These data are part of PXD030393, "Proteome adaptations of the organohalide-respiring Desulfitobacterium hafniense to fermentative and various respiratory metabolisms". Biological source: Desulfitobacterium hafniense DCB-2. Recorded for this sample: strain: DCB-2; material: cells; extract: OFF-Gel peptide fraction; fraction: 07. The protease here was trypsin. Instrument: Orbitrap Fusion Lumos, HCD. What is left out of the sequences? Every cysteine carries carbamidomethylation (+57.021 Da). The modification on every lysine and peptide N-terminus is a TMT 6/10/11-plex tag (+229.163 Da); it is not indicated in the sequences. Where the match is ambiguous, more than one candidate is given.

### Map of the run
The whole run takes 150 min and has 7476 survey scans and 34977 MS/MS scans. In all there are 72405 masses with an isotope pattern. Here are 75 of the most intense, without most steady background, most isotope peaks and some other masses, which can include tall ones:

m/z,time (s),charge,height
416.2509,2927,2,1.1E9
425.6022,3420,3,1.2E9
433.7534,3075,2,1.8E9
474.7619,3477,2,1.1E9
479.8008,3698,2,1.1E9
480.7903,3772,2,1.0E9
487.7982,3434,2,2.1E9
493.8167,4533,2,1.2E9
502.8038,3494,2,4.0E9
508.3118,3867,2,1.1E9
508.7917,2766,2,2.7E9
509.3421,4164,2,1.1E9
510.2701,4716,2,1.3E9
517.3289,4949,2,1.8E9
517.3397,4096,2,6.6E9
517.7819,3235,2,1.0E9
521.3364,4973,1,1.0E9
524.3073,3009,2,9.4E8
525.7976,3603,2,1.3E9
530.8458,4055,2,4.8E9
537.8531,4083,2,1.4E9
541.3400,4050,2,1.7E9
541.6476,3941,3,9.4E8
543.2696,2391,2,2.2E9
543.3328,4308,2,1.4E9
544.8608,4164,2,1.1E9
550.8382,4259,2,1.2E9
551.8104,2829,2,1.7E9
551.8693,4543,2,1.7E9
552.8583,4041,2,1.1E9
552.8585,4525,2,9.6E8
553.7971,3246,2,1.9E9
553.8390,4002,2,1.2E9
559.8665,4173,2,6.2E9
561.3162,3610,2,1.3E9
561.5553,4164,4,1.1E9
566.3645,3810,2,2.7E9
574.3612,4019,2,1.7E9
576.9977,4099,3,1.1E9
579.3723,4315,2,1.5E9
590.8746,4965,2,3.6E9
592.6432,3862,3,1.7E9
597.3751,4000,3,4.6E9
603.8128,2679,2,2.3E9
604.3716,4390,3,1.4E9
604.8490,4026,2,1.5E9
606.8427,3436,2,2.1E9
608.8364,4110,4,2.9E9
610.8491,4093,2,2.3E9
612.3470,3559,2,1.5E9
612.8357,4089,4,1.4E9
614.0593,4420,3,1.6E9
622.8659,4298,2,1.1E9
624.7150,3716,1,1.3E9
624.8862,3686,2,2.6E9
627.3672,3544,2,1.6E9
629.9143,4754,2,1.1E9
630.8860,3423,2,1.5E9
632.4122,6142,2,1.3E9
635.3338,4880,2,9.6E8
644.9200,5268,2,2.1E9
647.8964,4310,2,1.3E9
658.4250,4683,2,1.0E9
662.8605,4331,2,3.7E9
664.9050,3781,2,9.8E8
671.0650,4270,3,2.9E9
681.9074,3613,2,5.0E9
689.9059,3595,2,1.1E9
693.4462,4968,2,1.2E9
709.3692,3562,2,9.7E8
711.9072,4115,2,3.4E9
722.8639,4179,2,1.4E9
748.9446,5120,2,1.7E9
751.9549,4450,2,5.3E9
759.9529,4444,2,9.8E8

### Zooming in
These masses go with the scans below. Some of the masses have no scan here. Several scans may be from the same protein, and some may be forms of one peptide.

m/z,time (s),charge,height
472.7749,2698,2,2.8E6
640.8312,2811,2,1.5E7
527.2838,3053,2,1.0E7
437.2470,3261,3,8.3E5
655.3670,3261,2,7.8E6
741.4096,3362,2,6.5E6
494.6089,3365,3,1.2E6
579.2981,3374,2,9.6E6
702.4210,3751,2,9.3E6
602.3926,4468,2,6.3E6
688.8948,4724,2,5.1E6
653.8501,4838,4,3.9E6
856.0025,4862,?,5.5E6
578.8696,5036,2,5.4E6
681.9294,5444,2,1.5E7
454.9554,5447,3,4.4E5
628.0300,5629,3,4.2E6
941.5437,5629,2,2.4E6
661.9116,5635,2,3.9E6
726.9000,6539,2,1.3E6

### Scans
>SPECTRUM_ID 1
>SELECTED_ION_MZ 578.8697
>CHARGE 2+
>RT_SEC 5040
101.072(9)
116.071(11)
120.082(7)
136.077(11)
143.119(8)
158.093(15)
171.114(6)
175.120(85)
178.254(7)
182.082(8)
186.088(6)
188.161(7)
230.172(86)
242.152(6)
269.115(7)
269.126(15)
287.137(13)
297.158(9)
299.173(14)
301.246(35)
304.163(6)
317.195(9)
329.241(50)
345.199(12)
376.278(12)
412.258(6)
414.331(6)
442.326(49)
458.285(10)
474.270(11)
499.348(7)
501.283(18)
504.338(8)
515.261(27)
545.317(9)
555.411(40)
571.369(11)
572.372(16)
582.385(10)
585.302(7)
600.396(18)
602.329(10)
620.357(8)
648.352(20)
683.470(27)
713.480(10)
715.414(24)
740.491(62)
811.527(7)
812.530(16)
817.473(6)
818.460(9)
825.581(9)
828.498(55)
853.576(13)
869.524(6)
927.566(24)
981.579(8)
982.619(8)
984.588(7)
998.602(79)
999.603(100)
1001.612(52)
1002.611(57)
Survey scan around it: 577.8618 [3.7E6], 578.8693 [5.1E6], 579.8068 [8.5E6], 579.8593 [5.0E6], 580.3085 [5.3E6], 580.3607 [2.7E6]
Ion assignments:
175.120  y1 +R
304.163  y2 +E
474.270  y4 +GI
602.329  y5 +Q
715.414  y6 +L
828.498  y7 +I
329.241  b1 +V
442.326  b2 +I
555.411  b3 +L
683.470  b4 +Q
740.491  b5 +G
853.576  b6 +I
982.619  b7 +E
158.093  y1-NH3
287.137  y2-NH3
585.302  y5-NH3
301.246  a1
414.331  a2
825.581  a6
299.173  int. LQG
412.258  int. ILQG
101.072  immonium Q
230.172  tag ion
ID: VILQGIER (confident)
From: Putative competence-damage inducible protein (cinA, B8G081)

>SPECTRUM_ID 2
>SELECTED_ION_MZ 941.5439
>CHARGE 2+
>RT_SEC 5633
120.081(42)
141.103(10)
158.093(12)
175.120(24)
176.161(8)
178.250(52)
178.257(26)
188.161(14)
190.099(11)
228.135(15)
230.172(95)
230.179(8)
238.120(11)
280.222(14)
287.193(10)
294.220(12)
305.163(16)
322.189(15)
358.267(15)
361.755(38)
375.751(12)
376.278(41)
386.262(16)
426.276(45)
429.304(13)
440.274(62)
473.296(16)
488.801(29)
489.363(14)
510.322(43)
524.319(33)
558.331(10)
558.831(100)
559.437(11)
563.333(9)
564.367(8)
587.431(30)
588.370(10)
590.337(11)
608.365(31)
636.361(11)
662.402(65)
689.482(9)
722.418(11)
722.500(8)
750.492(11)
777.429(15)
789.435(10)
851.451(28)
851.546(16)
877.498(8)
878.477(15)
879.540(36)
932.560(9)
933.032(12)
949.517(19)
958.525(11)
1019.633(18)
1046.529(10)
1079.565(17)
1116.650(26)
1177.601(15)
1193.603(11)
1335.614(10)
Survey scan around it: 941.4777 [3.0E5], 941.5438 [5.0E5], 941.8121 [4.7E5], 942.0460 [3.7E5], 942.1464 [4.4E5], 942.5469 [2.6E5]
Ion assignments:
376.278  y1 +K
489.363  y2 +L
689.482  y4 +SL
932.560  y6 +EN
287.193  b1 +G
386.262  b2 +V
473.296  b3 +S
636.361  b4 +Y
851.451  b6 +SQ
1079.565  b8 +VE
1193.603  b9 +N
358.267  a2
608.365  a4
933.032  parent-NH3^2
230.172  tag ion
ID: GVSYSQVENSLLK (confident)
From: Ribonuclease P protein component (rnpA, B8G0L6)

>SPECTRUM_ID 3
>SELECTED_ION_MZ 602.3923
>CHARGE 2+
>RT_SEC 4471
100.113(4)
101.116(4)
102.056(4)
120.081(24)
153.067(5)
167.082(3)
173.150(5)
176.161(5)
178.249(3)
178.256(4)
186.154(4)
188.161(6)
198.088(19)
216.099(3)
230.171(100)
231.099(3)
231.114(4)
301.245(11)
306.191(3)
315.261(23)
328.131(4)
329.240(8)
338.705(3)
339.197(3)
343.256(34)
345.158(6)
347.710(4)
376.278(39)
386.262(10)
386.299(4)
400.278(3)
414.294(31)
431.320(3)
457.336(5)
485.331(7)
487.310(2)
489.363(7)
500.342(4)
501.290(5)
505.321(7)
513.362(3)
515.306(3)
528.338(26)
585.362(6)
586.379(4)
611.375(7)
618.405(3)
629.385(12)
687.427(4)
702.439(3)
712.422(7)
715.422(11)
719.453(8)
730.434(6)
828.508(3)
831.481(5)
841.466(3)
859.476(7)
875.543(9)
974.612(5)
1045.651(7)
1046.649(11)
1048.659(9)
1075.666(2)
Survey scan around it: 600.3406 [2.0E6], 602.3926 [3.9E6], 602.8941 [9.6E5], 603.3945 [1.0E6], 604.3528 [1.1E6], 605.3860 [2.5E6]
Ion assignments:
376.278  y1 +K
489.363  y2 +I
618.405  y3 +E
719.453  y4 +T
875.543  y6 +GV
329.240  b1 +V
386.262  b2 +G
485.331  b3 +V
586.379  b4 +T
715.422  b5 +E
828.508  b6 +I
301.245  a1
457.336  a3
687.427  a5
102.056  immonium E
230.171  tag ion
ID: VGVTEIK (confident)
From: Ig domain protein group 2 domain protein (Dhaf_3550, B8FQA7)

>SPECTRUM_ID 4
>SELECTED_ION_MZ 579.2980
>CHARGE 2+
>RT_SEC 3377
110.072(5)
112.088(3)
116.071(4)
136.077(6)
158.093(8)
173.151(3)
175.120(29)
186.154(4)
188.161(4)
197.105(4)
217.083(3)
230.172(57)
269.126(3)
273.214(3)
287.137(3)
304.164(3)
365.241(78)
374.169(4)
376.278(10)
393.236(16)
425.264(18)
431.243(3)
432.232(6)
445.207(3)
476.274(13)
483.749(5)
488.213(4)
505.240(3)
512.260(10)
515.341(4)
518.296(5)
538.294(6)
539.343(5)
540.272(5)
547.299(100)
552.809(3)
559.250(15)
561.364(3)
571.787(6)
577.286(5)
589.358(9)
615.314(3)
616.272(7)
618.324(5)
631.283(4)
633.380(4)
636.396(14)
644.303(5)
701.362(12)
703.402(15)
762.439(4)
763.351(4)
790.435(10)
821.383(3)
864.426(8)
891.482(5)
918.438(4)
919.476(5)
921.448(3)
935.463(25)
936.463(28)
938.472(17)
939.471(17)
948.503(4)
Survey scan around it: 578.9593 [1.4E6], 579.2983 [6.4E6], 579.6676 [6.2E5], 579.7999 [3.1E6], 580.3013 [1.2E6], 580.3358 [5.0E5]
Ion assignments:
175.120  y1 +R
304.164  y2 +E
505.240  y4 +NS
618.324  y5 +L
393.236  b1 +Y
540.272  b2 +M[+15.9949]
158.093  y1-NH3
287.137  y2-NH3
374.169  y3-NH3
488.213  y4-NH3
701.362  y6-CH4SO
476.274  b2-CH4SO
589.358  b3-CH4SO
703.402  b4-CH4SO
790.435  b5-CH4SO
919.476  b6-CH4SO
365.241  a1
547.299  parent-CH4SO^2
112.088  immonium R-NH3
136.077  immonium Y
230.172  tag ion
ID: YM[+15.9949]LNSER (confident)
From: Putative competence-damage inducible protein (cinA, B8G081)

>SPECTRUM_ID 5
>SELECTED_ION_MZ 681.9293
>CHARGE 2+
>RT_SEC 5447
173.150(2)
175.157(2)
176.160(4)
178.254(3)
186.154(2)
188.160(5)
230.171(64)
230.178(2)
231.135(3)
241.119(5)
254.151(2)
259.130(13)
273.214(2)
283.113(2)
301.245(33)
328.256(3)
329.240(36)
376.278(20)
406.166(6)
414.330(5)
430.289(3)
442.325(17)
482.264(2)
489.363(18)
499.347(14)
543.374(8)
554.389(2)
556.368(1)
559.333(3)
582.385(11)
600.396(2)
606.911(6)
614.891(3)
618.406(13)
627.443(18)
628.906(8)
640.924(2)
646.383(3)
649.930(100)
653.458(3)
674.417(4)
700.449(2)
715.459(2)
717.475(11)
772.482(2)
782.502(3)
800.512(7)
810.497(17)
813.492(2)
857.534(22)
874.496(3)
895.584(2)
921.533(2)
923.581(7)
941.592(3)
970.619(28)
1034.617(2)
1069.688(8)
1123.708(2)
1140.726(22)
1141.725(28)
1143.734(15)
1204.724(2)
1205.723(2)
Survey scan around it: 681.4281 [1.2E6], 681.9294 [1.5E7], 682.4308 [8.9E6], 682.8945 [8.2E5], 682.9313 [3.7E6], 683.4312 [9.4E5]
Ion assignments:
376.278  y1 +K
489.363  y2 +L
618.406  y3 +E
717.475  y4 +V
921.533  y6 +GM[+15.9949]
1034.617  y7 +L
329.240  b1 +V
442.325  b2 +L
499.347  b3 +G
646.383  b4 +M[+15.9949]
874.496  b6 +VE
600.396  y3-H2O
700.449  y4-NH3
800.512  y5-CH4SO
857.534  y6-CH4SO
970.619  y7-CH4SO
582.385  b4-CH4SO
810.497  b6-CH4SO
923.581  b7-CH4SO
301.245  a1
414.330  a2
649.930  parent-CH4SO^2
230.171  tag ion
ID: VLGM[+15.9949]VELK (confident)
From: Transcriptional regulator, XRE family (Dhaf_1407, B8FNT8)

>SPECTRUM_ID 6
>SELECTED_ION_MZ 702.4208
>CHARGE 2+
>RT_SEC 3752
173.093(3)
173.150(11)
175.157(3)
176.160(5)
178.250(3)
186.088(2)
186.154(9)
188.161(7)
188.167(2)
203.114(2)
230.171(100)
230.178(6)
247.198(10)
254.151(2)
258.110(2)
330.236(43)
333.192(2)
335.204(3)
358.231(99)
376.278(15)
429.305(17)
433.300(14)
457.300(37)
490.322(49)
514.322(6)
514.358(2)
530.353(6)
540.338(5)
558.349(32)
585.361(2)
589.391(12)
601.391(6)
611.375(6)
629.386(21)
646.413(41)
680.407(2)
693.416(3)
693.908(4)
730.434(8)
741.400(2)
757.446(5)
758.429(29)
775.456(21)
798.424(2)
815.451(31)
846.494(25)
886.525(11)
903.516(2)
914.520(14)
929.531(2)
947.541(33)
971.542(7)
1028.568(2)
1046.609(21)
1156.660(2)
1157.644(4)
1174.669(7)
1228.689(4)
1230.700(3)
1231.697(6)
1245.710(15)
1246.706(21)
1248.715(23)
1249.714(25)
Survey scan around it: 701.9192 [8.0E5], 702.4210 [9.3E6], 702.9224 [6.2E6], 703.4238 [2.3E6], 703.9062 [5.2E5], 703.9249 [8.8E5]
Ion assignments:
376.278  y1 +K
433.300  y2 +G
490.322  y3 +G
589.391  y4 +V
646.413  y5 +G
775.456  y6 +E
846.494  y7 +A
947.541  y8 +T
1046.609  y9 +V
358.231  b1 +Q
457.300  b2 +V
558.349  b3 +T
629.386  b4 +A
758.429  b5 +E
815.451  b6 +G
914.520  b7 +V
971.542  b8 +G
1028.568  b9 +G
757.446  y6-H2O
929.531  y8-H2O
540.338  b3-H2O
611.375  b4-H2O
741.400  b5-NH3
798.424  b6-NH3
330.236  a1
429.305  a2
530.353  a3
601.391  a4
730.434  a5
886.525  a7
693.416  parent-H2O^2
693.908  parent-NH3^2
173.093  int. TA
258.110  int. AEG
230.171  tag ion
ID: QVTAEGVGGK (confident)
From: LPXTG-motif cell wall anchor domain protein (Dhaf_4303, B8FUN8)

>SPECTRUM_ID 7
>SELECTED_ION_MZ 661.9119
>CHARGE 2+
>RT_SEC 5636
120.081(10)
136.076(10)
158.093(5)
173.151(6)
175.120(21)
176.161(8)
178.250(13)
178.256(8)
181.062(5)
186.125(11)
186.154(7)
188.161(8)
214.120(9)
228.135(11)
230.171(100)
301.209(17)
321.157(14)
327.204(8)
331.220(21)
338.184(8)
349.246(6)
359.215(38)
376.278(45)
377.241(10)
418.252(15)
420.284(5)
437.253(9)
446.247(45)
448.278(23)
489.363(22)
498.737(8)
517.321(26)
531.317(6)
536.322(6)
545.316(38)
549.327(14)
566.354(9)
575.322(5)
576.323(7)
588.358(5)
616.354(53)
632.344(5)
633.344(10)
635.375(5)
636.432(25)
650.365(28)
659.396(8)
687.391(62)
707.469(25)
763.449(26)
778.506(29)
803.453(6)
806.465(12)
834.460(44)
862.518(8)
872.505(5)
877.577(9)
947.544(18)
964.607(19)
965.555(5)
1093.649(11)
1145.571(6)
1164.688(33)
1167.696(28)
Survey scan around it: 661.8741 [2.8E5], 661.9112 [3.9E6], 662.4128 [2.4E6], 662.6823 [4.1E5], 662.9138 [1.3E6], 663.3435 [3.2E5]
Ion assignments:
376.278  y1 +K
489.363  y2 +L
636.432  y3 +F
707.469  y4 +A
778.506  y5 +A
877.577  y6 +V
964.607  y7 +S
359.215  b1 +E
446.247  b2 +S
545.316  b3 +V
616.354  b4 +A
687.391  b5 +A
834.460  b6 +F
947.544  b7 +L
331.220  a1
418.252  a2
517.321  a3
588.358  a4
659.396  a5
806.465  a6
120.081  immonium F
230.171  tag ion
ID: ESVAAFLK (confident)
From: Uncharacterized protein (Dhaf_2077, B8FRX6)

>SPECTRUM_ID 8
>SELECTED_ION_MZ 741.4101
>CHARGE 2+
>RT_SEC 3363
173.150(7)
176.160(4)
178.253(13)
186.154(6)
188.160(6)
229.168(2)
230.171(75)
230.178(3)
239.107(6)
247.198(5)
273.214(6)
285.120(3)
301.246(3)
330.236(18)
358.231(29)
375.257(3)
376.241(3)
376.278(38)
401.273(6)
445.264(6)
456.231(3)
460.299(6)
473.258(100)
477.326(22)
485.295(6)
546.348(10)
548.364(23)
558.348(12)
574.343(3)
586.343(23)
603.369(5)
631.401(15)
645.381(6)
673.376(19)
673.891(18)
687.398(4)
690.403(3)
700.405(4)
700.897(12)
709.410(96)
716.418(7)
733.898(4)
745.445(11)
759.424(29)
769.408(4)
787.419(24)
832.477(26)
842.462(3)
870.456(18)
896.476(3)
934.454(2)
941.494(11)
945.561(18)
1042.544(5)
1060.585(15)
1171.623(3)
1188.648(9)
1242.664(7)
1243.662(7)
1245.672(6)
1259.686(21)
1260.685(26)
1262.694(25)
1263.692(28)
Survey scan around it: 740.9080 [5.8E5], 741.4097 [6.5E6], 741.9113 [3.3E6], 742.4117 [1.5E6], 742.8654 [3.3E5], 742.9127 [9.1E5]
Ion assignments:
376.278  y1 +K
477.326  y2 +T
548.364  y3 +A
896.476  y6 +SNM[+15.9949]
358.231  b1 +Q
473.258  b2 +D
586.343  b3 +I
673.376  b4 +S
787.419  b5 +N
934.454  b6 +M[+15.9949]
460.299  y2-NH3
631.401  y4-CH4SO
745.445  y5-CH4SO
832.477  y6-CH4SO
945.561  y7-CH4SO
1060.585  y8-CH4SO
456.231  b2-NH3
769.408  b5-H2O
870.456  b6-CH4SO
941.494  b7-CH4SO
1042.544  b8-CH4SO
330.236  a1
445.264  a2
558.348  a3
645.381  a4
759.424  a5
709.410  parent-CH4SO^2
230.171  tag ion
ID: QDISNM[+15.9949]ATK (confident)
From: Uncharacterized protein (Dhaf_4448, B8FVQ1)

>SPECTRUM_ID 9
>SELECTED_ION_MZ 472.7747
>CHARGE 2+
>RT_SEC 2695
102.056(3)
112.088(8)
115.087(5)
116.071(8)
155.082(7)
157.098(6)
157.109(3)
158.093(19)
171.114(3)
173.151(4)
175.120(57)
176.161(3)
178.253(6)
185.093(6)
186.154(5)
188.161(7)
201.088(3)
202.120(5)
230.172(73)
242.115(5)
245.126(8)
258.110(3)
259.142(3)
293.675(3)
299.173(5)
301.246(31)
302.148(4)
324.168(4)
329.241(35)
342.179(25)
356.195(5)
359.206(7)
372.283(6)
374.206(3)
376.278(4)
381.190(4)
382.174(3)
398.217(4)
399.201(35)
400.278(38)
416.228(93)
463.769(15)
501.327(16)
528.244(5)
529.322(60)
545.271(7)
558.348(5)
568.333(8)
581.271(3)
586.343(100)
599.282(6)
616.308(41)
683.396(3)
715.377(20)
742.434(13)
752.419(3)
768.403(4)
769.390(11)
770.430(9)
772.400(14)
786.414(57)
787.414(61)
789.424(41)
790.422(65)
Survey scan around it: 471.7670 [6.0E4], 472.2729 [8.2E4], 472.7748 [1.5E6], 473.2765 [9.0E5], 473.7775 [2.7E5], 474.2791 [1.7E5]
Ion assignments:
175.120  y1 +R
359.206  y3 +PS
416.228  y4 +G
545.271  y5 +E
616.308  y6 +A
329.241  b1 +V
400.278  b2 +A
529.322  b3 +E
586.343  b4 +G
683.396  b5 +P
770.430  b6 +S
157.109  y1-H2O
158.093  y1-NH3
245.126  y2-NH3
342.179  y3-NH3
398.217  y4-H2O
399.201  y4-NH3
528.244  y5-NH3
599.282  y6-NH3
568.333  b4-H2O
752.419  b6-H2O
301.246  a1
372.283  a2
501.327  a3
558.348  a4
742.434  a6
463.769  parent-H2O^2
155.082  int. GP
157.098  int. PS-CO
185.093  int. PS
201.088  int. AE
242.115  int. GPS
258.110  int. AEG
102.056  immonium E
112.088  immonium R-NH3
230.172  tag ion
ID: VAEGPSR (confident)
From: Ribonuclease P protein component (rnpA, B8G0L6)

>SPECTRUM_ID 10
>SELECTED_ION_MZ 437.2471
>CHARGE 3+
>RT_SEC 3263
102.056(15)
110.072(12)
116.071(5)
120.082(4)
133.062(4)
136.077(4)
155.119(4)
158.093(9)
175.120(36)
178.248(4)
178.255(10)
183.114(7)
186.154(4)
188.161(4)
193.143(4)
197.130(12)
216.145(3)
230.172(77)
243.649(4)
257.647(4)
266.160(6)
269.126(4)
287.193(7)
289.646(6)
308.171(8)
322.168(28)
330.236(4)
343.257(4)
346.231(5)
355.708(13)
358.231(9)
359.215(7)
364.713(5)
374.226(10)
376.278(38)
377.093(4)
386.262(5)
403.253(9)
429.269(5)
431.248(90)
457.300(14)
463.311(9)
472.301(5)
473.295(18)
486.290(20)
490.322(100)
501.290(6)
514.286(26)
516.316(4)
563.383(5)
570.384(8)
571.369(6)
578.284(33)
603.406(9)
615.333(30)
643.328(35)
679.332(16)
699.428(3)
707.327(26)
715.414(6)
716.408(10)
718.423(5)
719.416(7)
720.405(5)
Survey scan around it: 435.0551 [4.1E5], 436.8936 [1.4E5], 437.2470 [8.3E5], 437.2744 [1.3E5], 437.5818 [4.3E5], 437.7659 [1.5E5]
Ion assignments:
376.278  y1 +K
490.322  y2 +N
603.406  y3 +I
287.193  b1 +G
374.226  b2 +S
431.248  b3 +G
578.284  b4 +M[+15.9949]
707.327  b5 +E
473.295  y2-NH3
514.286  b4-CH4SO
643.328  b5-CH4SO
346.231  a2
403.253  a3
679.332  a5
102.056  immonium E
230.172  tag ion
ID: GSGM[+15.9949]EINK (confident)
From: LPXTG-motif cell wall anchor domain protein (Dhaf_4303, B8FUN8)

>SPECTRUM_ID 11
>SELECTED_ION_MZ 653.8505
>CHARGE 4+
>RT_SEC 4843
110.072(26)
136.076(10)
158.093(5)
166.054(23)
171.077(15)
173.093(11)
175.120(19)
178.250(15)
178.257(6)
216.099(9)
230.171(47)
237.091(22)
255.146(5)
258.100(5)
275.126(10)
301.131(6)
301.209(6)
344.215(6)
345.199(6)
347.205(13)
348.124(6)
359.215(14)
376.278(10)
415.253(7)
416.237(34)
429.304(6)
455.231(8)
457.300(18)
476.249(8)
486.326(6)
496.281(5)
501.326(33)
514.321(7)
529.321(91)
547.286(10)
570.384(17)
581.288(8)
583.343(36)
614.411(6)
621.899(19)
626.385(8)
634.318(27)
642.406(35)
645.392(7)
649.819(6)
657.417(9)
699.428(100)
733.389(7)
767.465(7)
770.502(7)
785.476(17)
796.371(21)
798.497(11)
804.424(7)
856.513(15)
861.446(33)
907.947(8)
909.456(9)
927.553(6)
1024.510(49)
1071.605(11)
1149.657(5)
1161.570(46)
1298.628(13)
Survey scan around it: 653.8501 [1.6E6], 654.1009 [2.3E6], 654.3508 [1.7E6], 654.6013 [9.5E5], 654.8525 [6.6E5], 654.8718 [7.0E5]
Ion assignments:
175.120  y1 +R
347.205  y3 +TA
476.249  y4 +E
547.286  y5 +A
634.318  y6 +S
733.389  y7 +V
804.424  y8 +A
861.446  y9 +G
1024.510  y10 +Y
1161.570  y11 +H
581.288  y11^2
1298.628  y12 +H
649.819  y12^2
907.947  y17^2
359.215  b1 +E
416.237  b2 +G
529.321  b3 +L
642.406  b4 +L
699.428  b5 +G
798.497  b6 +V
158.093  y1-NH3
501.326  a3
614.411  a4
770.502  a6
173.093  int. TA
216.099  int. SQ
275.126  int. HH
301.131  int. HY
110.072  immonium H
136.076  immonium Y
230.171  tag ion
ID: EGLLGVSSQTLHHYGAVSAETAR (confident)
From: Putative competence-damage inducible protein (cinA, B8G081)

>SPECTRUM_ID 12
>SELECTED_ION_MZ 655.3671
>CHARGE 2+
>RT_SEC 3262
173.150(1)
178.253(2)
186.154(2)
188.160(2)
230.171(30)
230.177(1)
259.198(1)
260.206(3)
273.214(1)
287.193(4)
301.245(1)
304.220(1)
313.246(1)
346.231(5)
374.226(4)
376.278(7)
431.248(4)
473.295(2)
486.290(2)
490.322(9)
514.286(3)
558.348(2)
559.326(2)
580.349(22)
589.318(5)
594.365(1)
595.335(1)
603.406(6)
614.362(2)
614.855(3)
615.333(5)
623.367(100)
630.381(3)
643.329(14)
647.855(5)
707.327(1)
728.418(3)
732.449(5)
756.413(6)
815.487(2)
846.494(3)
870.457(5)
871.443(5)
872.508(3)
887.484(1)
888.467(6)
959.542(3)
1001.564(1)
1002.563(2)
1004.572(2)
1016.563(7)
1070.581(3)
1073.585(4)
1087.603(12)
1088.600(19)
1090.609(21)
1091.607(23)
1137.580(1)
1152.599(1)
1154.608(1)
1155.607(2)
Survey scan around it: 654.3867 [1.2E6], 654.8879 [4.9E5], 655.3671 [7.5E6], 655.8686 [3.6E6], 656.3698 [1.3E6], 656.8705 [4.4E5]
The same neutral mass as scan 10, at another charge and at about the same time. Shared peaks include scan 10's b1, b2, b3, b5, y1, y2 and y3.
Ion assignments:
376.278  y1 +K
490.322  y2 +N
603.406  y3 +I
732.449  y4 +E
287.193  b1 +G
374.226  b2 +S
431.248  b3 +G
707.327  b5 +M[+15.9949]E
473.295  y2-NH3
815.487  y5-CH4SO
872.508  y6-CH4SO
959.542  y7-CH4SO
514.286  b4-CH4SO
643.329  b5-CH4SO
756.413  b6-CH4SO
870.457  b7-CH4SO
259.198  a1
346.231  a2
623.367  parent-CH4SO^2
230.171  tag ion
ID: GSGM[+15.9949]EINK (fairly confident)
From: LPXTG-motif cell wall anchor domain protein (Dhaf_4303, B8FUN8)

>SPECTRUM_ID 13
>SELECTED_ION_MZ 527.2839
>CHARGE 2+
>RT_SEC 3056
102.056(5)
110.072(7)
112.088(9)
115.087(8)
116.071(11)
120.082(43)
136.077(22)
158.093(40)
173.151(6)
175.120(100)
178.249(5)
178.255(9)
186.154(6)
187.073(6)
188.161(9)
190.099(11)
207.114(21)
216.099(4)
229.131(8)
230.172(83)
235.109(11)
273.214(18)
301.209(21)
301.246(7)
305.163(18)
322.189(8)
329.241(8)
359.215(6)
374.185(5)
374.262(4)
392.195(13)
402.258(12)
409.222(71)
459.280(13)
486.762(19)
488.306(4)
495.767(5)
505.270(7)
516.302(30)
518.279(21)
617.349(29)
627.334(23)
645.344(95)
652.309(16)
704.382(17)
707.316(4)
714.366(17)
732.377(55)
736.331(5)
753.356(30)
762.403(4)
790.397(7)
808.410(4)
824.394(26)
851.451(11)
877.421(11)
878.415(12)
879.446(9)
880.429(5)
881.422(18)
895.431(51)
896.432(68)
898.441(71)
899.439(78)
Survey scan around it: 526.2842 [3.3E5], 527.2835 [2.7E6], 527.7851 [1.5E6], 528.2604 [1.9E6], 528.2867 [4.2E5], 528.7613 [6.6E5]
Ion assignments:
175.120  y1 +R
322.189  y2 +F
409.222  y3 +S
652.309  y6 +GGE
753.356  y7 +T
301.209  b1 +A
402.258  b2 +T
459.280  b3 +G
516.302  b4 +G
645.344  b5 +E
732.377  b6 +S
879.446  b7 +F
158.093  y1-NH3
305.163  y2-NH3
392.195  y3-NH3
736.331  y7-NH3
627.334  b5-H2O
714.366  b6-H2O
273.214  a1
374.262  a2
488.306  a4
617.349  a5
704.382  a6
851.451  a7
518.279  parent-H2O^2
187.073  int. GE
207.114  int. SF-CO
216.099  int. TGG
235.109  int. SF
102.056  immonium E
112.088  immonium R-NH3
120.082  immonium F
230.172  tag ion
ID: ATGGESFR (confident)
From: LPXTG-motif cell wall anchor domain protein (Dhaf_4303, B8FUN8)

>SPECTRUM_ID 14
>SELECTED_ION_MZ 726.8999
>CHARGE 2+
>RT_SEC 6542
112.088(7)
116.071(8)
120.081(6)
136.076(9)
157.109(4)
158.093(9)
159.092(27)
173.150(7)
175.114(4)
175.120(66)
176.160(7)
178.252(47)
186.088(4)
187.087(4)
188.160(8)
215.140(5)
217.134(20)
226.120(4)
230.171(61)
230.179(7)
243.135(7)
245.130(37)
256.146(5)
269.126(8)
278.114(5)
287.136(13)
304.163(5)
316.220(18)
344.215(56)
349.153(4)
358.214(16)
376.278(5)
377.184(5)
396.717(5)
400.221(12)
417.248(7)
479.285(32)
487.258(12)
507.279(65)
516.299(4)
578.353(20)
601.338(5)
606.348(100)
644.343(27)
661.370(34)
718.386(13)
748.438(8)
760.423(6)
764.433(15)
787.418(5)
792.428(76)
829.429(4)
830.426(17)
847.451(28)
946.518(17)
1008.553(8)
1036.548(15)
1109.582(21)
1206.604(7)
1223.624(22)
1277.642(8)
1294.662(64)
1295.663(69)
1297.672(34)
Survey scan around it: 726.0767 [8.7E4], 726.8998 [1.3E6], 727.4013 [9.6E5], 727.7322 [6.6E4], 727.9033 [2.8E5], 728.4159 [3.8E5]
Ion assignments:
175.120  y1 +R
304.163  y2 +E
417.248  y3 +L
661.370  y5 +PF
847.451  y6 +W
946.518  y7 +V
1109.582  y8 +Y
344.215  b1 +N
507.279  b2 +Y
606.348  b3 +V
792.428  b4 +W
1036.548  b6 +PF
157.109  y1-H2O
158.093  y1-NH3
287.136  y2-NH3
400.221  y3-NH3
644.343  y5-NH3
830.426  y6-NH3
316.220  a1
479.285  a2
578.353  a3
764.433  a4
1008.553  a6
718.386  parent-NH3^2
215.140  int. LE-CO
217.134  int. PF-CO
243.135  int. LE
245.130  int. PF
358.214  int. PFL
487.258  int. PFLE
112.088  immonium R-NH3
120.081  immonium F
136.076  immonium Y
159.092  immonium W
230.171  tag ion
ID: NYVWPFLER (confident)
From: Putative competence-damage inducible protein (cinA, B8G081)

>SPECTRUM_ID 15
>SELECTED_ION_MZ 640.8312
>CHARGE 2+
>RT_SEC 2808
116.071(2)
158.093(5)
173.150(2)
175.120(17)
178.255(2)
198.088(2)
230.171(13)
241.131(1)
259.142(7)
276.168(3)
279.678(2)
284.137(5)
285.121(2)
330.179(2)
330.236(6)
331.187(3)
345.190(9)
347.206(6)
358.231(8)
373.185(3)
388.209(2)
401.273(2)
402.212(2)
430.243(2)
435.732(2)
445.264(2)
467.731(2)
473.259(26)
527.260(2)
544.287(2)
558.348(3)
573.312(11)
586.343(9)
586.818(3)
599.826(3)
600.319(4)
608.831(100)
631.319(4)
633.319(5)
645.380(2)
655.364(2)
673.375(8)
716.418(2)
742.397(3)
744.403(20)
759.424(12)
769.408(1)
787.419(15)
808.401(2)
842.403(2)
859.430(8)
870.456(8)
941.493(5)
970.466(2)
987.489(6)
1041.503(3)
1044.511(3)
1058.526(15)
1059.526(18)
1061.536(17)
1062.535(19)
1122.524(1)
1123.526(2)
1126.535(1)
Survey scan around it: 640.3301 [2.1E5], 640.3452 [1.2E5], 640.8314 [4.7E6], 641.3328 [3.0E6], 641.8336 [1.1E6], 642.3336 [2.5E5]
Ion assignments:
175.120  y1 +R
276.168  y2 +T
347.206  y3 +A
808.401  y7
358.231  b1 +Q
473.259  b2 +D
586.343  b3 +I
673.375  b4 +S
787.419  b5 +N
158.093  y1-NH3
259.142  y2-NH3
330.179  y3-NH3
430.243  y4-CH4SO
544.287  y5-CH4SO
631.319  y6-CH4SO
744.403  y7-CH4SO
859.430  y8-CH4SO
655.364  b4-H2O
769.408  b5-H2O
870.456  b6-CH4SO
941.493  b7-CH4SO
987.489  b7-H2O
330.236  a1
445.264  a2
558.348  a3
645.380  a4
759.424  a5
608.831  parent-CH4SO^2
230.171  tag ion
ID: QDISNM[+15.9949]ATR (confident)
From: Uncharacterized protein (Dhaf_4448, B8FVQ1)

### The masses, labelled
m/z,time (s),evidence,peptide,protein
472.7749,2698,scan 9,VAEGPSR,rnpA
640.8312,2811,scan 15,QDISNM[+15.9949]ATR,Uncharacterized protein (B8FVQ1)
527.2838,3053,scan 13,ATGGESFR,LPXTG-motif cell wall anchor domain protein (B8FUN8)
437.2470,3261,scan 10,GSGM[+15.9949]EINK,LPXTG-motif cell wall anchor domain protein (B8FUN8)
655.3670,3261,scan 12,GSGM[+15.9949]EINK,LPXTG-motif cell wall anchor domain protein (B8FUN8)
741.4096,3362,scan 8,QDISNM[+15.9949]ATK,Uncharacterized protein (B8FVQ1)
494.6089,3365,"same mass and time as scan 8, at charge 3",QDISNM[+15.9949]ATK,Uncharacterized protein (B8FVQ1)
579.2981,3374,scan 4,YM[+15.9949]LNSER,cinA
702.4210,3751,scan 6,QVTAEGVGGK,LPXTG-motif cell wall anchor domain protein (B8FUN8)
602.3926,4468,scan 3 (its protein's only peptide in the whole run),VGVTEIK,Ig domain protein group 2 domain protein (B8FQA7) (rests on one peptide)
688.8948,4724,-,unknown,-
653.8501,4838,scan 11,EGLLGVSSQTLHHYGAVSAETAR,cinA
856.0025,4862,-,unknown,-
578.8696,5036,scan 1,VILQGIER,cinA
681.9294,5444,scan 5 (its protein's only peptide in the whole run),VLGM[+15.9949]VELK,"Transcriptional regulator, XRE family (B8FNT8) (rests on one peptide)"
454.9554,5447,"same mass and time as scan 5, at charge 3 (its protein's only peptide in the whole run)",VLGM[+15.9949]VELK,"Transcriptional regulator, XRE family (B8FNT8) (rests on one peptide)"
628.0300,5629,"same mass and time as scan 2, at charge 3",GVSYSQVENSLLK,rnpA
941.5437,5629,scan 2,GVSYSQVENSLLK,rnpA
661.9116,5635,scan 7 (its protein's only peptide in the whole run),ESVAAFLK,Uncharacterized protein (B8FRX6) (rests on one peptide)
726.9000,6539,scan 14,NYVWPFLER,cinA

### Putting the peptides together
- Scans 1, 4, 11 and 14: 4 peptides of Putative competence-damage inducible protein (cinA, B8G081). These scans cover residues 52-59, 162-170, 311-333 and 408-414 of its 415 residues.
- Scans 2 and 9: 2 peptides of Ribonuclease P protein component (rnpA, B8G0L6). These scans cover residues 33-39 and 88-100 of its 111 residues.
- Scans 6, 10, 12 and 13: 3 peptides of LPXTG-motif cell wall anchor domain protein (Dhaf_4303, B8FUN8). These scans cover residues 34-41, 247-254 and 1805-1814 of its 2122 residues.
- Scans 8 and 15: 2 peptides of Uncharacterized protein (Dhaf_4448, B8FVQ1). These scans cover residues 27-35 and 45-53 of its 109 residues.